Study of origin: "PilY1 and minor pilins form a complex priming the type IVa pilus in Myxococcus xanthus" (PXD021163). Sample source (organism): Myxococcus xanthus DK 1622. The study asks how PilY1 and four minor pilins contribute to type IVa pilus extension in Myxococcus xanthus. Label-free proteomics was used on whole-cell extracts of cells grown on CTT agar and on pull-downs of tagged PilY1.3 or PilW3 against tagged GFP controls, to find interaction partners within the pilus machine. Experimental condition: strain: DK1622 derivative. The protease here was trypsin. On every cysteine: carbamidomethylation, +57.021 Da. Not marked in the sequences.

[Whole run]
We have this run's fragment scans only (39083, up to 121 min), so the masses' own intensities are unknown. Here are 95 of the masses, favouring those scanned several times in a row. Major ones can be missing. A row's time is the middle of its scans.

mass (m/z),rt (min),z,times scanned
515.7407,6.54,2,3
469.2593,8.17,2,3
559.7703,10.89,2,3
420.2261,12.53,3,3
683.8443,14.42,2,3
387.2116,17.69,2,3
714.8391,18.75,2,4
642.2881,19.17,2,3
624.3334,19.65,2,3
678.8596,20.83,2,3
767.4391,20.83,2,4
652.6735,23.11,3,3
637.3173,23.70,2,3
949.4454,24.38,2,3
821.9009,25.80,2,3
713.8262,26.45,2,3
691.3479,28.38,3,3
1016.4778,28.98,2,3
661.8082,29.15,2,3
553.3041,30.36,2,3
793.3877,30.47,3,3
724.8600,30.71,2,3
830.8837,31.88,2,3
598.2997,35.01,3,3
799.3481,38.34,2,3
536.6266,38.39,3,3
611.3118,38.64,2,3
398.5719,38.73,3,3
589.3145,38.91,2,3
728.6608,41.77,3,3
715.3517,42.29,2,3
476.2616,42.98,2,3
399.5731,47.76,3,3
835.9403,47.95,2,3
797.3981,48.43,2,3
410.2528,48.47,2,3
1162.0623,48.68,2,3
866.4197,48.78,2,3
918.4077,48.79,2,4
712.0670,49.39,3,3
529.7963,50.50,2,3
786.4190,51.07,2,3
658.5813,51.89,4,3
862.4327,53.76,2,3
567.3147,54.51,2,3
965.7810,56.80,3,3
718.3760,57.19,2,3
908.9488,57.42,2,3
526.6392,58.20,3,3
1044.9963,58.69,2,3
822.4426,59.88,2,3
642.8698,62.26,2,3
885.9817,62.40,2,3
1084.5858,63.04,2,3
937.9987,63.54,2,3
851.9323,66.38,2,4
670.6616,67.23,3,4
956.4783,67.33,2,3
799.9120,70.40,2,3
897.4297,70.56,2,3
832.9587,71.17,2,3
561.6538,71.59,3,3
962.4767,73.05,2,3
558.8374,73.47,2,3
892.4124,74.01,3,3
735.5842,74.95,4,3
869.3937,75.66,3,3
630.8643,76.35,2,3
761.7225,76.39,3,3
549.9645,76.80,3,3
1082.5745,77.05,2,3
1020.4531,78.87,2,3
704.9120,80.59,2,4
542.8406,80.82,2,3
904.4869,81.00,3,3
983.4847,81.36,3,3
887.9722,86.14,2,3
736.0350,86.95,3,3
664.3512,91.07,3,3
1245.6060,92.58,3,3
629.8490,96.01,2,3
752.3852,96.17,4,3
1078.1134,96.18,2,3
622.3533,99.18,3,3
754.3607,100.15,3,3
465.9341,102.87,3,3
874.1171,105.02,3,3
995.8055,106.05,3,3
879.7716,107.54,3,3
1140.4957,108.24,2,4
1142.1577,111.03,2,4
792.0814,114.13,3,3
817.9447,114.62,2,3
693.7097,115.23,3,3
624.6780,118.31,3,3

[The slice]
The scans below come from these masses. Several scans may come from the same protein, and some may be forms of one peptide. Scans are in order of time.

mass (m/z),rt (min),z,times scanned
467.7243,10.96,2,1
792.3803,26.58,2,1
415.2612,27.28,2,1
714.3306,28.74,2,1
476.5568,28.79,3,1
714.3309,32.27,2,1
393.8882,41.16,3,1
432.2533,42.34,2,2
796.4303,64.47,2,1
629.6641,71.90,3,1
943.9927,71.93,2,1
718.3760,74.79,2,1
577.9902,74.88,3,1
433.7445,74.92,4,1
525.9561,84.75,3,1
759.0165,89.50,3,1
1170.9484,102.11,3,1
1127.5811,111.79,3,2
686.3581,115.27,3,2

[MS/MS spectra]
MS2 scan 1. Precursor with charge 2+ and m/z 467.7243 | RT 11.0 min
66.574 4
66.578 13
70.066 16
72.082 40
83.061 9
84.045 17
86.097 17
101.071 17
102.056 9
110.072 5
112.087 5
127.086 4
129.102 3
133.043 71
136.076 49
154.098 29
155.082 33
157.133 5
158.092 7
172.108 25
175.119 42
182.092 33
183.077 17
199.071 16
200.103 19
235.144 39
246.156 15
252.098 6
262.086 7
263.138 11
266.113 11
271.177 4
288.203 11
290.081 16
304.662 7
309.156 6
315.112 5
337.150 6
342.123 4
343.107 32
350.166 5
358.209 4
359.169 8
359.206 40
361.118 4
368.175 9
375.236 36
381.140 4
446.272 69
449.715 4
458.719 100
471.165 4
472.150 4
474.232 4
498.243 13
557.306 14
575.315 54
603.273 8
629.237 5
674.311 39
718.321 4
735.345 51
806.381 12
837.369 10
Fragment annotation: 84.045 Imm-E-H2O, 86.097 Imm-L/I, 101.071 a1, 102.056 Imm-E, 112.087 Imm-R-NH3, 133.043 Imm-C(cam), 158.092 y1-NH3, 172.108 a2, 175.119 y1, 182.092 b2-H2O, 183.077 b2-NH3, 200.103 b2, 262.086 CE-CO internal, 271.177 y2-NH3, 288.203 y2, 290.081 CE internal, 342.123 b3-H2O, 343.107 b3-NH3, 358.209 y3-NH3, 359.169 y6-H2O++, 361.118 ACE internal, 368.175 y6++, 375.236 y3, 446.272 y4, 458.719 precursor-H2O++, 471.165 b4-H2O, 472.150 b4-NH3, 557.306 y5-H2O, 575.315 y5, 629.237 b6-H2O, 718.321 y6-NH3, 735.345 y6, 806.381 y7
Shortlist:
1) QACEASLR [almost certain]
From: Oxidoreductase, aldo/keto reductase family (MXAN_0303, Q1DFJ0)

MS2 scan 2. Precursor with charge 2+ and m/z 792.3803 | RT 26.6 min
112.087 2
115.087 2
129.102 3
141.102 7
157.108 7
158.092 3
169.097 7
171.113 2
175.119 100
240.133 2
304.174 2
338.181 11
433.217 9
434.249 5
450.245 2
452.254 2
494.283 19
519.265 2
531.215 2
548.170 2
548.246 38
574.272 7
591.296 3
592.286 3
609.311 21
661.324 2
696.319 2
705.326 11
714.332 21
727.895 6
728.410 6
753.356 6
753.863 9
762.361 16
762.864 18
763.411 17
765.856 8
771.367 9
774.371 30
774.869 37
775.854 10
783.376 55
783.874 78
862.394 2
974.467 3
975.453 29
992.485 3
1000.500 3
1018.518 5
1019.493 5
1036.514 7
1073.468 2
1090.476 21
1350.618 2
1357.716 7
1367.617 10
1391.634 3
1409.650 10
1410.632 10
Fragment annotation: 112.087 Imm-R-NH3, 157.108 y1-H2O, 158.092 y1-NH3, 175.119 y1, 304.174 b2, 433.217 b3, 494.283 y3, 531.215 b4-NH3, 548.246 b4, 591.296 y4-H2O, 592.286 y4-NH3, 609.311 y4, 661.324 b5, 696.319 b11-H2O++, 705.326 b11++, 714.332 y11++, 783.376 precursor-H2O++, 783.874 precursor-NH3++, 975.453 b8, 1019.493 y8-NH3, 1036.514 y8, 1090.476 b9, 1391.634 b11-H2O, 1409.650 b11, 1410.632 y11-NH3
Shortlist:
1) RFEDLAQDDYRR [almost certain]
From: Oxidoreductase, aldo/keto reductase family (MXAN_0303, Q1DFJ0)

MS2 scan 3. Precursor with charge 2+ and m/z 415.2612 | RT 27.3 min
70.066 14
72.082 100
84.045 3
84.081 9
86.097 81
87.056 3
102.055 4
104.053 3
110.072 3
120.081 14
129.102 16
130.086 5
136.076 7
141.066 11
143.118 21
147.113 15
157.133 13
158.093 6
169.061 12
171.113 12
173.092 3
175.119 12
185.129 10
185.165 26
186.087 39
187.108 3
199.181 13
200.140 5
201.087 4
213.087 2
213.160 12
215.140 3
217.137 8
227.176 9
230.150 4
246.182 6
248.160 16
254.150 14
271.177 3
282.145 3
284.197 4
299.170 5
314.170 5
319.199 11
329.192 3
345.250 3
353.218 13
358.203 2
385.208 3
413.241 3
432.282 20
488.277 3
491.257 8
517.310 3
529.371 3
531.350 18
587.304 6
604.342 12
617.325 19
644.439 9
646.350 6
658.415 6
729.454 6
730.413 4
Fragment annotation: 72.082 Imm-V, 84.081 Imm-K-NH3, 86.097 Imm-L/I, 87.056 Imm-N, 129.102 y1-H2O, 130.086 y1-NH3, 147.113 y1, 157.133 LA-CO internal, 158.093 a2, 169.061 b2-NH3, 173.092 AT internal, 185.129 LA internal, 185.165 IV-CO internal, 186.087 b2, 213.160 IV internal, 230.150 y2-H2O, 248.160 y2, 271.177 a3, 282.145 b3-NH3, 284.197 VLA internal, 299.170 b3, 319.199 y3, 432.282 y4, 531.350 y5, 644.439 y6
Shortlist:
1) ANIVLATK [almost certain]
From: Oxidoreductase, aldo/keto reductase family (MXAN_0303, Q1DFJ0)

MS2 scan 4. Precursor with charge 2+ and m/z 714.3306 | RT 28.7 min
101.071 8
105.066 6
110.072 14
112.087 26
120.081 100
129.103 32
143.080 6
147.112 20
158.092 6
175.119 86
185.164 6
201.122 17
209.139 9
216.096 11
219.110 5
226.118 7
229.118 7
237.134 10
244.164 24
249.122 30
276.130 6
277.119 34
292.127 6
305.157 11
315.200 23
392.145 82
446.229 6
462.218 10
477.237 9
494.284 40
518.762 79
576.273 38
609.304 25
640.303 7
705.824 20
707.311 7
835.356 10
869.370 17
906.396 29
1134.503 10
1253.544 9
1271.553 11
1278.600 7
Compared with scan 2, this peptide measures about 156.10 Da lighter. Recurring here: scan 2's y1 and y3. Moved by the same mass: scan 2's b3 to 277.119 (b2 here), b4 to 392.145 (b3 here), b11 to 1253.544 (b10 here).
Fragment annotation: 101.071 Imm-Q, 112.087 Imm-R-NH3, 120.081 Imm-F, 158.092 y1-NH3, 175.119 y1, 201.122 DL-CO internal, 229.118 DL internal, 249.122 a2, 277.119 b2, 392.145 b3, 462.218 y7++, 494.284 y3, 518.762 y8++, 576.273 b5, 705.824 precursor-NH3++, 707.311 y5-NH3, 1253.544 b10
Shortlist:
1) FEDLAQDDYRR [almost certain]
From: Oxidoreductase, aldo/keto reductase family (MXAN_0303, Q1DFJ0)

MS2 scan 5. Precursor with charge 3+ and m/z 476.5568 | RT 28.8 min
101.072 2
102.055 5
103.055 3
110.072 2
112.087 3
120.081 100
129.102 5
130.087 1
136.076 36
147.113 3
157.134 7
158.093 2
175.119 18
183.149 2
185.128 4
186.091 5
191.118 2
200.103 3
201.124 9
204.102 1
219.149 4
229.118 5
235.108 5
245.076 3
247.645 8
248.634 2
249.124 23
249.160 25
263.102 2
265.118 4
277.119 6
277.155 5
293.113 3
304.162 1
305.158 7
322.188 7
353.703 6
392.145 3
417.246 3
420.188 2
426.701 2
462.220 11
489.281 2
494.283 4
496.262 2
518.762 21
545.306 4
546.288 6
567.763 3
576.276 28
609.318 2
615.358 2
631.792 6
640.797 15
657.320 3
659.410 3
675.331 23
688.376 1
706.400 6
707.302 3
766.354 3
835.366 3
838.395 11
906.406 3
Same neutral mass as scan 4, in a different charge state and at about the same time. Shared peaks include that scan's b2, b3, y1, y3, y7++ and y8++.
Fragment annotation: 101.072 Imm-Q, 102.055 Imm-E, 112.087 Imm-R-NH3, 120.081 Imm-F, 136.076 Imm-Y, 157.134 LA-CO internal, 158.093 y1-NH3, 175.119 y1, 185.128 LA internal, 200.103 AQ internal, 201.124 DL-CO internal, 229.118 DL internal, 245.076 ED internal, 247.645 y3++, 249.124 a2, 277.119 b2, 305.158 y4++, 392.145 b3, 426.701 y6++, 462.220 y7++, 494.283 y3, 518.762 y8++, 567.763 y9-NH3++, 631.792 y10-H2O++, 640.797 y10++, 835.366 y6-NH3, 906.406 y7-NH3
Shortlist:
1) FEDLAQDDYRR [almost certain]
From: Oxidoreductase, aldo/keto reductase family (MXAN_0303, Q1DFJ0)
Probable co-eluting peptide: LYEELER (2+), giving 277.155 b2, 304.162 y2, 417.246 y3, 546.288 y4, 675.331 y5, 838.395 y6

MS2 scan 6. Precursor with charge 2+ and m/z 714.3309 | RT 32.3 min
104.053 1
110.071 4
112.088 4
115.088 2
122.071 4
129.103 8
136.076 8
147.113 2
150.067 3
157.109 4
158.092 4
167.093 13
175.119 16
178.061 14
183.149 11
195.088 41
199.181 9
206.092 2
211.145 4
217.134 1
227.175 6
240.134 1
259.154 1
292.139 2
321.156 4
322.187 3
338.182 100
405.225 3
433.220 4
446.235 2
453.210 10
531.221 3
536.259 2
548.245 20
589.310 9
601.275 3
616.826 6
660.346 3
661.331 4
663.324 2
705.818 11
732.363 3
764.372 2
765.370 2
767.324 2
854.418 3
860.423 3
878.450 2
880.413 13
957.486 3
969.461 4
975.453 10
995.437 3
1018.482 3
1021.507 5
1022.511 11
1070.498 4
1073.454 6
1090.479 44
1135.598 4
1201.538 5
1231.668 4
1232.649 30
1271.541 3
Against scan 2, this peptide measures about 156.10 Da lighter. Shared peaks include that scan's b3, b4, b5, b8, b9 and y1. Shifted by that mass: that scan's y3 to 338.182 (y2 here), y4 to 453.210 (y3 here), y8 to 880.413 (y7 here).
Fragment annotation: 112.088 Imm-R-NH3, 136.076 Imm-Y, 157.109 y1-H2O, 158.092 y1-NH3, 175.119 y1, 321.156 y2-NH3, 338.182 y2, 405.225 a3, 433.220 b3, 453.210 y3, 531.221 b4-NH3, 548.245 b4, 661.331 b5, 705.818 precursor-NH3++, 732.363 b6, 767.324 y6, 860.423 b7, 880.413 y7, 975.453 b8, 995.437 y8, 1073.454 b9-NH3, 1090.479 b9, 1271.541 y10
Shortlist:
1) RFEDLAQDDYR [almost certain]
From: Oxidoreductase, aldo/keto reductase family (MXAN_0303, Q1DFJ0)
Probable co-eluting peptide: GHPIGSLTQMGTAR (2+), giving 195.088 b2, 292.139 b3, 663.324 y6, 764.372 y7, 1021.507 y10, 1022.511 b10

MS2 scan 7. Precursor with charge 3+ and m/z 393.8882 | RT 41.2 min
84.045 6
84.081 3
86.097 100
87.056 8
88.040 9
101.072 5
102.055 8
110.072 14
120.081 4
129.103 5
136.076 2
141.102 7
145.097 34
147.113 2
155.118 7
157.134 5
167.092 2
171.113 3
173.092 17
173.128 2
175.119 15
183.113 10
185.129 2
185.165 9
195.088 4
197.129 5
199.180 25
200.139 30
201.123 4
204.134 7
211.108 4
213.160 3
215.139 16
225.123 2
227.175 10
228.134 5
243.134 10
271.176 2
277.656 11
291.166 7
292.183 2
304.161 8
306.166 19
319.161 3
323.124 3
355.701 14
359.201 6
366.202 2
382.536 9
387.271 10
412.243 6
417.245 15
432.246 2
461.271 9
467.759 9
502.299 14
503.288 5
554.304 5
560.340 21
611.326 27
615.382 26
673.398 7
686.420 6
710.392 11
Fragment annotation: 84.045 Imm-E-H2O, 86.097 Imm-L/I, 87.056 a1, 102.055 Imm-E, 110.072 Imm-H, 167.092 GH-CO internal, 175.119 y1, 185.165 LV-CO internal, 195.088 GH internal, 200.139 a2, 211.108 b2-NH3, 213.160 LV internal, 215.139 LE-CO internal, 225.123 LE-H2O internal, 228.134 b2, 243.134 LE internal, 277.656 y4++, 304.161 y2, 306.166 y5++, 355.701 y6++, 412.243 y7++, 417.245 y3, 467.759 y8-H2O++, 554.304 y4, 611.326 y5, 710.392 y6
Shortlist:
1) NLELVGHIER [almost certain]
From: Oxidoreductase, aldo/keto reductase family (MXAN_0303, Q1DFJ0)

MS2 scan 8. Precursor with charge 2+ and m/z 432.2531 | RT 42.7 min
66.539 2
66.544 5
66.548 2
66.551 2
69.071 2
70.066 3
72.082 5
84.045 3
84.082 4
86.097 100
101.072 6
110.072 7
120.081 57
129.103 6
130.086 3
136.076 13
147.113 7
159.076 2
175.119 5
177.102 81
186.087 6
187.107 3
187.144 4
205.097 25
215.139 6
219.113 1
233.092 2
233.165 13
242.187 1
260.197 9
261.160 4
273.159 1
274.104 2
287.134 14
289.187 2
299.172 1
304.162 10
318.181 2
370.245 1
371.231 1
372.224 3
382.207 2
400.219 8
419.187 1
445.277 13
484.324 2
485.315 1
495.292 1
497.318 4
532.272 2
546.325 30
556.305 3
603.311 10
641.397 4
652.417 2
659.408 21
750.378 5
Fragment annotation: 84.045 Imm-Q-NH3, 84.082 Imm-K-NH3, 86.097 Imm-L/I, 101.072 Imm-Q, 120.081 Imm-F, 129.103 y1-H2O, 130.086 y1-NH3, 147.113 y1, 159.076 TG internal, 177.102 a2, 186.087 GQ internal, 187.144 LT-CO internal, 205.097 b2, 215.139 LT internal, 233.165 FL-CO internal, 242.187 y2-H2O, 260.197 y2, 261.160 FL internal, 287.134 TGQ internal, 299.172 GQI internal, 318.181 b3, 370.245 y3-H2O, 371.231 y3-NH3, 400.219 LTGQ internal, 445.277 y4, 546.325 y5, 641.397 y6-H2O, 659.408 y6
Shortlist:
1) GFLTGQIK [almost certain]
From: Oxidoreductase, aldo/keto reductase family (MXAN_0303, Q1DFJ0)

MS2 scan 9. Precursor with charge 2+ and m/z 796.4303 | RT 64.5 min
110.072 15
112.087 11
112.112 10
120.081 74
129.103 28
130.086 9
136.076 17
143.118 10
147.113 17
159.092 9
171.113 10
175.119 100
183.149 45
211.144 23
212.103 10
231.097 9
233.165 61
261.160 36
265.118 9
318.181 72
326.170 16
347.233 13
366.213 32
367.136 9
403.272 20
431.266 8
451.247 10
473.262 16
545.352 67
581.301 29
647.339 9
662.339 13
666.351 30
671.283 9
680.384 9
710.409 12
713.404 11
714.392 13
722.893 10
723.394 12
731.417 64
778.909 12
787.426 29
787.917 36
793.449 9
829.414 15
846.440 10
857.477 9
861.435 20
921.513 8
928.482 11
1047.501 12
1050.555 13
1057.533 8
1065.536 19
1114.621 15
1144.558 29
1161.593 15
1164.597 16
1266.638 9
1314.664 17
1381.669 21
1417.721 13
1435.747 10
Fragment annotation: 112.087 Imm-R-NH3, 120.081 Imm-F, 143.118 LG-CO internal, 171.113 LG internal, 175.119 y1, 233.165 a2, 261.160 b2, 318.181 b3, 403.272 a4, 431.266 b4, 473.262 y8++, 545.352 y4, 581.301 y10++, 647.339 b6, 666.351 y12++, 713.404 y6-H2O, 714.392 y6-NH3, 722.893 y13++, 723.394 y13++ isotope, 731.417 y6, 787.426 precursor-H2O++, 787.917 precursor-NH3++, 829.414 y7-NH3, 846.440 y7, 861.435 b8, 928.482 y8-NH3, 1047.501 b10, 1057.533 y9-NH3, 1144.558 y10-NH3, 1161.593 y10, 1314.664 y12-NH3
Shortlist:
1) FLGLSEVDADTLRR [highly likely]
From: Oxidoreductase, aldo/keto reductase family (MXAN_0303, Q1DFJ0)

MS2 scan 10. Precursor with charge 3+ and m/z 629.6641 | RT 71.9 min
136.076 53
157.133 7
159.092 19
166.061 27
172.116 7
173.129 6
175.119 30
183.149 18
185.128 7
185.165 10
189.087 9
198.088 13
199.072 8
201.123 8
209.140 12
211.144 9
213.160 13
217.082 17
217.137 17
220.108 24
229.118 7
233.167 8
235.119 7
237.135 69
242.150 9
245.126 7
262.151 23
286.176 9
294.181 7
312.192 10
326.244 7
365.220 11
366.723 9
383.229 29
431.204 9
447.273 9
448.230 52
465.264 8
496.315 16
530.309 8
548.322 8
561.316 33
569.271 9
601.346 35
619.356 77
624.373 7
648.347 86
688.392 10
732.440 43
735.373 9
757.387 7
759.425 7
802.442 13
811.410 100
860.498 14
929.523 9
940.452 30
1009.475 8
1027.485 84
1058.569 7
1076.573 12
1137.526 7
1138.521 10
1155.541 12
Fragment annotation: 136.076 Imm-Y, 157.133 AL-CO internal, 159.092 Imm-W, 173.129 SL-CO internal, 175.119 y1, 183.149 PI-CO internal, 185.128 AL internal, 189.087 SE-CO internal, 199.072 SE-H2O internal, 201.123 SL internal, 209.140 a2, 211.144 PI internal, 217.082 SE internal, 235.119 HP internal, 237.135 b2, 242.150 LQ internal, 245.126 y2-NH3, 262.151 y2, 286.176 ITA internal, 294.181 PIT-H2O internal, 312.192 PIT internal, 366.723 b7++, 383.229 PITA internal, 431.204 y3-NH3, 447.273 b4, 448.230 y3, 465.264 b9-H2O++, 496.315 PITAL internal, 530.309 b5-H2O, 548.322 b5, 561.316 y4, 569.271 y9-H2O++, 601.346 b6-H2O, 619.356 b6, 624.373 PITALQ internal, 648.347 y5, 732.440 b7, 811.410 y6, 860.498 b8, 929.523 b9-H2O, 940.452 y7, 1009.475 y8-H2O, 1027.485 y8, 1058.569 b10-H2O, 1076.573 b10, 1137.526 y9-H2O, 1138.521 y9-NH3, 1155.541 y9
Shortlist:
1) VHPITALQSEYSLWSR [almost certain]
From: Oxidoreductase, aldo/keto reductase family (MXAN_0303, Q1DFJ0)

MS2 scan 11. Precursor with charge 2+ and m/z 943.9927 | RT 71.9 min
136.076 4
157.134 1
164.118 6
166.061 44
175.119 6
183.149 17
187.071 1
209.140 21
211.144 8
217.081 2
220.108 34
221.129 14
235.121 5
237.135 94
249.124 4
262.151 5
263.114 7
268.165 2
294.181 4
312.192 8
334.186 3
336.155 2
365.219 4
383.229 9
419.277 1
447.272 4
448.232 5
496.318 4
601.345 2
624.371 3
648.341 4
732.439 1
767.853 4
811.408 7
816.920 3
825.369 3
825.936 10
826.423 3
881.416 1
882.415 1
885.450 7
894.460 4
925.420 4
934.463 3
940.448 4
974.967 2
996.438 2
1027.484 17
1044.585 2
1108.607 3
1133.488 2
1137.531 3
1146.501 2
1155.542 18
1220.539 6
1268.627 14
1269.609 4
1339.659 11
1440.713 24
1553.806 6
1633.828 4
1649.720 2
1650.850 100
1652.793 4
Same neutral mass as scan 10, at another charge and at about the same time. Recurring here: that scan's y1, y2, y3, y5, y6, y7, y8 and y9.
Fragment annotation: 136.076 Imm-Y, 175.119 y1, 183.149 PI-CO internal, 209.140 a2, 211.144 PI internal, 217.081 SE internal, 235.121 HP internal, 237.135 b2, 262.151 y2, 294.181 PIT-H2O internal, 312.192 PIT internal, 334.186 b3, 383.229 PITA internal, 419.277 a4, 447.272 b4, 448.232 y3, 601.345 b6-H2O, 624.371 PITALQ internal, 648.341 y5, 732.439 b7, 811.408 y6, 816.920 y14-H2O++, 825.936 y14++, 885.450 y15-H2O++, 894.460 y15++, 940.448 y7, 1027.484 y8, 1137.531 y9-H2O, 1155.542 y9, 1268.627 y10, 1339.659 y11, 1440.713 y12, 1553.806 y13, 1633.828 y14-NH3, 1650.850 y14
Shortlist:
1) VHPITALQSEYSLWSR [almost certain]
From: Oxidoreductase, aldo/keto reductase family (MXAN_0303, Q1DFJ0)

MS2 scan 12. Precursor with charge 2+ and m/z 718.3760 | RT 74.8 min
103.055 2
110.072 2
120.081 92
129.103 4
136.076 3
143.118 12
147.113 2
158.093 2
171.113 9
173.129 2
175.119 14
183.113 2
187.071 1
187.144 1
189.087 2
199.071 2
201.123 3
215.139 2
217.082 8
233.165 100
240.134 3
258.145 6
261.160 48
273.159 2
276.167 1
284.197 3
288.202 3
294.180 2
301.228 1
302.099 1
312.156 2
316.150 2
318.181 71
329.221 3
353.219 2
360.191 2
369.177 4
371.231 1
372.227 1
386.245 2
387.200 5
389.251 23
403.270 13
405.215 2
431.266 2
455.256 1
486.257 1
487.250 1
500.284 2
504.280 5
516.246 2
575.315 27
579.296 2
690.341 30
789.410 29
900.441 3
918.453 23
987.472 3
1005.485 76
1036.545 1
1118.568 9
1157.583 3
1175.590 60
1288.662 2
Against scan 9, this peptide measures about 156.11 Da lighter. The peaks in common include scan 9's b2, b3, b4 and y1. Shifted by that mass: scan 9's y4 to 389.251 (y3 here), y6 to 575.315 (y5 here), y7 to 690.341 (y6 here), y10 to 1005.485 (y9 here).
Fragment annotation: 120.081 Imm-F, 143.118 LG-CO internal, 158.093 y1-NH3, 171.113 LG internal, 173.129 LS-CO internal, 175.119 y1, 183.113 LS-H2O internal, 187.071 DA internal, 187.144 TL-CO internal, 189.087 SE-CO internal, 199.071 SE-H2O internal, 201.123 LS internal, 215.139 TL internal, 217.082 SE internal, 233.165 a2, 240.134 GLS-H2O internal, 258.145 GLS internal, 261.160 b2, 284.197 LGL internal, 288.202 y2, 302.099 DAD internal, 316.150 SEV internal, 318.181 b3, 371.231 LGLS internal, 372.227 y3-NH3, 389.251 y3, 403.270 a4, 431.266 b4, 487.250 y4-NH3, 500.284 b5-H2O, 504.280 y4, 575.315 y5, 579.296 y11-H2O++, 690.341 y6, 789.410 y7, 900.441 y8-H2O, 918.453 y8, 987.472 y9-H2O, 1005.485 y9, 1118.568 y10, 1157.583 y11-H2O, 1175.590 y11
Shortlist:
1) FLGLSEVDADTLR [almost certain]
From: Oxidoreductase, aldo/keto reductase family (MXAN_0303, Q1DFJ0)

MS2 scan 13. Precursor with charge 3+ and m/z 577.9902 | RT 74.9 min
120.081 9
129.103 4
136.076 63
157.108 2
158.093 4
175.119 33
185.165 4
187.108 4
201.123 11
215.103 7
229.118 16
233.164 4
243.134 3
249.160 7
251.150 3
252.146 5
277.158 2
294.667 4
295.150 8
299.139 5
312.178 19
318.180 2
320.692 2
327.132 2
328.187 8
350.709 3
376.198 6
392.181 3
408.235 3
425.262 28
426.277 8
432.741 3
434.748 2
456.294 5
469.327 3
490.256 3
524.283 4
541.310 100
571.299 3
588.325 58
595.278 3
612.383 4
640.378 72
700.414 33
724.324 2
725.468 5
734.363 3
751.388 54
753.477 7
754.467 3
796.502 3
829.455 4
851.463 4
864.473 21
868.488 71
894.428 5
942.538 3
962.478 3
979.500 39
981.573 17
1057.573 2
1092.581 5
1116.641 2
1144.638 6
Fragment annotation: 136.076 Imm-Y, 157.108 y1-H2O, 158.093 y1-NH3, 175.119 y1, 201.123 ID-CO internal, 229.118 ID internal, 251.150 LH internal, 294.667 y4++, 295.150 y2-NH3, 299.139 YY-CO internal, 312.178 y2, 320.692 b6++, 327.132 YY internal, 376.198 y5++, 392.181 DLY internal, 408.235 y3-NH3, 425.262 y3, 432.741 y6++, 434.748 b8++, 490.256 y7++, 524.283 b5-NH3, 541.310 b5, 571.299 y4-NH3, 588.325 y4, 612.383 a6, 640.378 b6, 734.363 y5-NH3, 751.388 y5, 851.463 b8-NH3, 864.473 y6, 868.488 b8, 962.478 y7-NH3, 979.500 y7, 981.573 b9, 1092.581 y8, 1116.641 a10, 1144.638 b10
Shortlist:
1) RLGVDVIDLYYLHR [almost certain]
From: Oxidoreductase, aldo/keto reductase family (MXAN_0303, Q1DFJ0)
Probable co-eluting peptide: VDLEPFPALR (2+), giving 215.103 b2, 328.187 b3, 456.294 y4, 700.414 y6, 829.455 y7, 942.538 y8, 1057.573 y9

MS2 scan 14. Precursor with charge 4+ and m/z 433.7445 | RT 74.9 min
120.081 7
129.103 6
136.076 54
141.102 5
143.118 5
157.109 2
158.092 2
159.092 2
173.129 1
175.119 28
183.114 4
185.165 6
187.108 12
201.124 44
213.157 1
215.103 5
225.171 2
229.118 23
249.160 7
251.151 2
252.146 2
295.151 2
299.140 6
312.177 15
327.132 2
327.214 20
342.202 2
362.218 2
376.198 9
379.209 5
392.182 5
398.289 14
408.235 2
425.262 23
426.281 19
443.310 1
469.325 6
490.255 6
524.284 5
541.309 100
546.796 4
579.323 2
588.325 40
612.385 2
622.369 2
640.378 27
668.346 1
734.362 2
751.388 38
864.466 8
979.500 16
The same neutral mass as scan 13, in a different charge state and at about the same time. The peaks in common include that scan's y2, y3, y4, y5, y5++, y6, y7 and y7++.
Fragment annotation: 136.076 Imm-Y, 157.109 y1-H2O, 158.092 y1-NH3, 175.119 y1, 187.108 VD-CO internal, 201.124 ID-CO internal, 215.103 VD internal, 229.118 ID internal, 251.151 LH internal, 295.151 y2-NH3, 299.140 YY-CO internal, 312.177 y2, 327.132 YY internal, 327.214 b3, 342.202 IDL internal, 376.198 y5++, 392.182 DLY internal, 398.289 a4, 408.235 y3-NH3, 425.262 y3, 426.281 b4, 490.255 y7++, 524.284 b5-NH3, 541.309 b5, 546.796 y8++, 588.325 y4, 612.385 a6, 622.369 b6-H2O, 640.378 b6, 734.362 y5-NH3, 751.388 y5, 864.466 y6, 979.500 y7
Shortlist:
1) RLGVDVIDLYYLHR [almost certain]
From: Oxidoreductase, aldo/keto reductase family (MXAN_0303, Q1DFJ0)

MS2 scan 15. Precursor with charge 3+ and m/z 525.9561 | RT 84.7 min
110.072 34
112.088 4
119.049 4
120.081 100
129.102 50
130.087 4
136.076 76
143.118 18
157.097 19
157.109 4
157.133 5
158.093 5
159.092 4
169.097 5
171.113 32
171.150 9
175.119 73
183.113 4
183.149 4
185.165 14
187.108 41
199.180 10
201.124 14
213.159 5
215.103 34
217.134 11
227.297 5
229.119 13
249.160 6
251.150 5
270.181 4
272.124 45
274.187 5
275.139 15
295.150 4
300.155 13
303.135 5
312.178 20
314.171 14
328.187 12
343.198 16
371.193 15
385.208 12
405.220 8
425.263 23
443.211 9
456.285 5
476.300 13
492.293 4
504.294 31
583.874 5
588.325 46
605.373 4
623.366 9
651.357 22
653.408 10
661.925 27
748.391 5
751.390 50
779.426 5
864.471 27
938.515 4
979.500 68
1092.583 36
Relative to scan 13, the neutral mass is about 156.10 Da lighter. Shared peaks include scan 13's y1, y2, y3, y4, y5, y6, y7 and y8. Moved by the same mass: that scan's b5 to 385.208 (b4 here).
Fragment annotation: 110.072 Imm-H, 112.088 Imm-R-NH3, 129.102 GV-CO internal, 136.076 Imm-Y, 143.118 a2, 157.097 GV internal, 157.109 y1-H2O, 158.093 y1-NH3, 171.113 b2, 175.119 y1, 185.165 VI-CO internal, 187.108 VD-CO internal, 201.124 ID-CO internal, 213.159 VI internal, 215.103 VD internal, 229.119 ID internal, 251.150 LH internal, 270.181 b3, 272.124 GVD internal, 295.150 y2-NH3, 312.178 y2, 314.171 VDV internal, 328.187 DVI internal, 371.193 GVDV internal, 385.208 b4, 425.263 y3, 443.211 DVID internal, 588.325 y4, 751.390 y5, 864.471 y6, 979.500 y7, 1092.583 y8
Shortlist:
1) LGVDVIDLYYLHR [almost certain]
From: Oxidoreductase, aldo/keto reductase family (MXAN_0303, Q1DFJ0)

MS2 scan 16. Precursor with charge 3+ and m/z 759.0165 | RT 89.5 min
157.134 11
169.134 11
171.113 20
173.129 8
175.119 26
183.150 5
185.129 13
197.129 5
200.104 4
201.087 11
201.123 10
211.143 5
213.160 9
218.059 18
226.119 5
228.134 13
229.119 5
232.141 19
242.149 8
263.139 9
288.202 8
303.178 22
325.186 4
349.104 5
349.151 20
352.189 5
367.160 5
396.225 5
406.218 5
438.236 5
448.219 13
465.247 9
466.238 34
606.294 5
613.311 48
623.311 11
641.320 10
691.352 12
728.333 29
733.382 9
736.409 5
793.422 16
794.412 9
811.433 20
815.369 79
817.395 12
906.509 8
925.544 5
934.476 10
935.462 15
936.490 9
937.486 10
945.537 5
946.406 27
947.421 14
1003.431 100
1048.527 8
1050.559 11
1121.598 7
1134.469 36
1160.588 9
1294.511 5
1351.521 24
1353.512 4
Fragment annotation: 157.134 AL-CO internal, 171.113 LG internal, 173.129 TV-CO internal, 175.119 y1, 185.129 AL internal, 201.123 TV internal, 218.059 GC internal, 228.134 GLG internal, 232.141 y2, 242.149 ALG internal, 303.178 y3, 367.160 b4-NH3, 465.247 b5-H2O, 466.238 y4, 613.311 y5, 623.311 b7-H2O, 641.320 b7, 728.333 y6, 736.409 b8-H2O, 793.422 b9-H2O, 794.412 b9-NH3, 811.433 b9, 815.369 y7, 906.509 b10-H2O, 946.406 y8, 1003.431 y9, 1134.469 y10, 1294.511 y11, 1351.521 y12
Shortlist:
1) QGPTVSALGLGCMGMSDFYAGR [almost certain]
From: Oxidoreductase, aldo/keto reductase family (MXAN_0303, Q1DFJ0)

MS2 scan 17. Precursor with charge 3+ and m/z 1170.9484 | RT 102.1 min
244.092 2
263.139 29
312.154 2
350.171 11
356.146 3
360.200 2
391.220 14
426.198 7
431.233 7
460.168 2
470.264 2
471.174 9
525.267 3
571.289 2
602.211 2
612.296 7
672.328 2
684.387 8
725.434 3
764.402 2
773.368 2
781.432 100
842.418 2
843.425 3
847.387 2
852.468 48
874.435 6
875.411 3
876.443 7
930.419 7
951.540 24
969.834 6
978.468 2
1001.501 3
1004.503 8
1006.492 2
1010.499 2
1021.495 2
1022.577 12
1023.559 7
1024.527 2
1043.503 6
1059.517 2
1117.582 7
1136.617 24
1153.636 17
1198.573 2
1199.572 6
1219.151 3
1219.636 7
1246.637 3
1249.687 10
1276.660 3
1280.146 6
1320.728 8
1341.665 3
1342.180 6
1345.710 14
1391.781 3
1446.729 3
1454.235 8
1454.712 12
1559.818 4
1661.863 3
Fragment annotation: 244.092 EN internal, 360.200 y4, 391.220 y9++, 431.233 y5, 460.168 TDQD internal, 684.387 y8, 764.402 y9-NH3, 781.432 y9, 852.468 y10, 876.443 b7, 951.540 y11, 1001.501 b18-NH3++, 1004.503 b9, 1022.577 y12, 1059.517 b19++, 1117.582 b10, 1136.617 y13, 1246.637 b11, 1249.687 y14, 1320.728 y15, 1345.710 b12, 1391.781 y16, 1446.729 b13, 1559.818 b14
Shortlist:
1) KYLDENLGALEVTLTDQDVAAINAVAPPGVAAGGR isolated at M+2 [more likely than not]
2) KYLDENLGALEVTLTDQ(deam)DVAAINAVAPPGVAAGGR isolated at M+1 [less likely]
A deamidated peptide is hard to tell from a heavier isotope of the unmodified one.
From: Oxidoreductase, aldo/keto reductase family (MXAN_0303, Q1DFJ0)

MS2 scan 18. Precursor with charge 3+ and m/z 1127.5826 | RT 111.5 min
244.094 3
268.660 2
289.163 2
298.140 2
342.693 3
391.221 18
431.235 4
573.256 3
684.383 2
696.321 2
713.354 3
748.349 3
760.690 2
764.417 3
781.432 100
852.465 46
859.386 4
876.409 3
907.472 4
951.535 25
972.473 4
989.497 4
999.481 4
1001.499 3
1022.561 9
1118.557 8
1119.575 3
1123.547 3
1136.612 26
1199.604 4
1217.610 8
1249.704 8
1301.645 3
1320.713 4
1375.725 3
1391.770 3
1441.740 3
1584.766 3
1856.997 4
Fragment annotation: 244.094 EN internal, 289.163 y3, 342.693 y8++, 391.221 y9++, 431.235 y5, 684.383 y8, 748.349 b6, 764.417 y9-NH3, 781.432 y9, 852.465 y10, 859.386 b8-NH3, 876.409 b8, 951.535 y11, 972.473 b9-NH3, 989.497 b9, 1022.561 y12, 1118.557 b10, 1119.575 y13-NH3, 1136.612 y13, 1199.604 b11-H2O, 1217.610 b11, 1249.704 y14, 1301.645 b12-NH3, 1320.713 y15, 1391.770 y16
Shortlist:
1) YLDENLGALEVTLTDQDVAAINAVAPPGVAAGGR [highly likely]
From: Oxidoreductase, aldo/keto reductase family (MXAN_0303, Q1DFJ0)

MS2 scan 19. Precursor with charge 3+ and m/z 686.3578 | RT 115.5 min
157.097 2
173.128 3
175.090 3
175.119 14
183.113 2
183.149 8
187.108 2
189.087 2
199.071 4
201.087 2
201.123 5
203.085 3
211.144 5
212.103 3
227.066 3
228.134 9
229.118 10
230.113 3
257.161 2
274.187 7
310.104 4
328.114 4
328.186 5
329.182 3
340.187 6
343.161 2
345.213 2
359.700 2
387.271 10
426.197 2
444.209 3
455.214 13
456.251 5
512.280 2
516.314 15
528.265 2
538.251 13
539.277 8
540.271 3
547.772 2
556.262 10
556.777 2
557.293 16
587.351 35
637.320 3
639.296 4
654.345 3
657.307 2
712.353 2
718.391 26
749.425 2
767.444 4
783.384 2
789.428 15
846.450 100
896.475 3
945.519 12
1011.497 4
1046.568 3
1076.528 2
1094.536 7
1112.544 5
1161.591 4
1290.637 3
Fragment annotation: 157.097 VG internal, 175.090 AM-CO internal, 175.119 y1, 183.149 PI-CO internal, 201.087 AE internal, 201.123 a2, 203.085 AM internal, 211.144 PI internal, 212.103 QT-H2O internal, 228.134 VQ internal, 229.118 b2, 230.113 QT internal, 257.161 y2-NH3, 274.187 y2, 328.186 b3, 329.182 VQT internal, 340.187 PIE internal, 343.161 DVQ internal, 359.700 y6++, 387.271 y3, 444.209 DVQT internal, 455.214 PIED internal, 516.314 y4, 539.277 b5-H2O, 540.271 b5-NH3, 556.262 PIEDT internal, 557.293 b5, 587.351 y5, 637.320 b6-NH3, 654.345 b6, 718.391 y6, 749.425 b7-H2O, 789.428 y7, 846.450 y8, 896.475 b8, 945.519 y9, 1011.497 b9, 1046.568 y10, 1094.536 b10-H2O, 1112.544 b10, 1161.591 y11, 1290.637 y12
Shortlist:
1) LDVQTPIEDTVGAMAELVR [almost certain]
From: Oxidoreductase, aldo/keto reductase family (MXAN_0303, Q1DFJ0)

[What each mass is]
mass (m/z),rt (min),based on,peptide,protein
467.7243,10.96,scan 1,QACEASLR,"Oxidoreductase, aldo/keto reductase family (Q1DFJ0)"
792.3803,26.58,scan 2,RFEDLAQDDYRR,"Oxidoreductase, aldo/keto reductase family (Q1DFJ0)"
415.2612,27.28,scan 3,ANIVLATK,"Oxidoreductase, aldo/keto reductase family (Q1DFJ0)"
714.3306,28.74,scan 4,FEDLAQDDYRR,"Oxidoreductase, aldo/keto reductase family (Q1DFJ0)"
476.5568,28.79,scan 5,FEDLAQDDYRR,"Oxidoreductase, aldo/keto reductase family (Q1DFJ0)"
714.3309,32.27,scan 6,RFEDLAQDDYR,"Oxidoreductase, aldo/keto reductase family (Q1DFJ0)"
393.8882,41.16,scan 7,NLELVGHIER,"Oxidoreductase, aldo/keto reductase family (Q1DFJ0)"
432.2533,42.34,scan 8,GFLTGQIK,"Oxidoreductase, aldo/keto reductase family (Q1DFJ0)"
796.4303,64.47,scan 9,FLGLSEVDADTLRR,"Oxidoreductase, aldo/keto reductase family (Q1DFJ0)"
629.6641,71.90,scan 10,VHPITALQSEYSLWSR,"Oxidoreductase, aldo/keto reductase family (Q1DFJ0)"
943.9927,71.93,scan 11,VHPITALQSEYSLWSR,"Oxidoreductase, aldo/keto reductase family (Q1DFJ0)"
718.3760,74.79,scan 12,FLGLSEVDADTLR,"Oxidoreductase, aldo/keto reductase family (Q1DFJ0)"
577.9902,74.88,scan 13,RLGVDVIDLYYLHR,"Oxidoreductase, aldo/keto reductase family (Q1DFJ0)"
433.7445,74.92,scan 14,RLGVDVIDLYYLHR,"Oxidoreductase, aldo/keto reductase family (Q1DFJ0)"
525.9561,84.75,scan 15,LGVDVIDLYYLHR,"Oxidoreductase, aldo/keto reductase family (Q1DFJ0)"
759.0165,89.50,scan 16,QGPTVSALGLGCMGMSDFYAGR,"Oxidoreductase, aldo/keto reductase family (Q1DFJ0)"
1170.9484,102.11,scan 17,KYLDENLGALEVTLTDQDVAAINAVAPPGVAAGGR isolated at M+2 (uncertain),"Oxidoreductase, aldo/keto reductase family (Q1DFJ0)"
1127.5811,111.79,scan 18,YLDENLGALEVTLTDQDVAAINAVAPPGVAAGGR,"Oxidoreductase, aldo/keto reductase family (Q1DFJ0)"
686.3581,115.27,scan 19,LDVQTPIEDTVGAMAELVR,"Oxidoreductase, aldo/keto reductase family (Q1DFJ0)"

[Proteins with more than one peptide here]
- Scans 1, 2, 3, 4, 5, 6, 7, 8, 9, 10, 11, 12, 13, 14, 15, 16, 17, 18 and 19: 16 peptides of Oxidoreductase, aldo/keto reductase family (MXAN_0303, Q1DFJ0). These scans cover residues 9-30, 74-81, 105-145, 151-164, 168-183, 209-228, 241-250 and 284-318 of its 336 residues.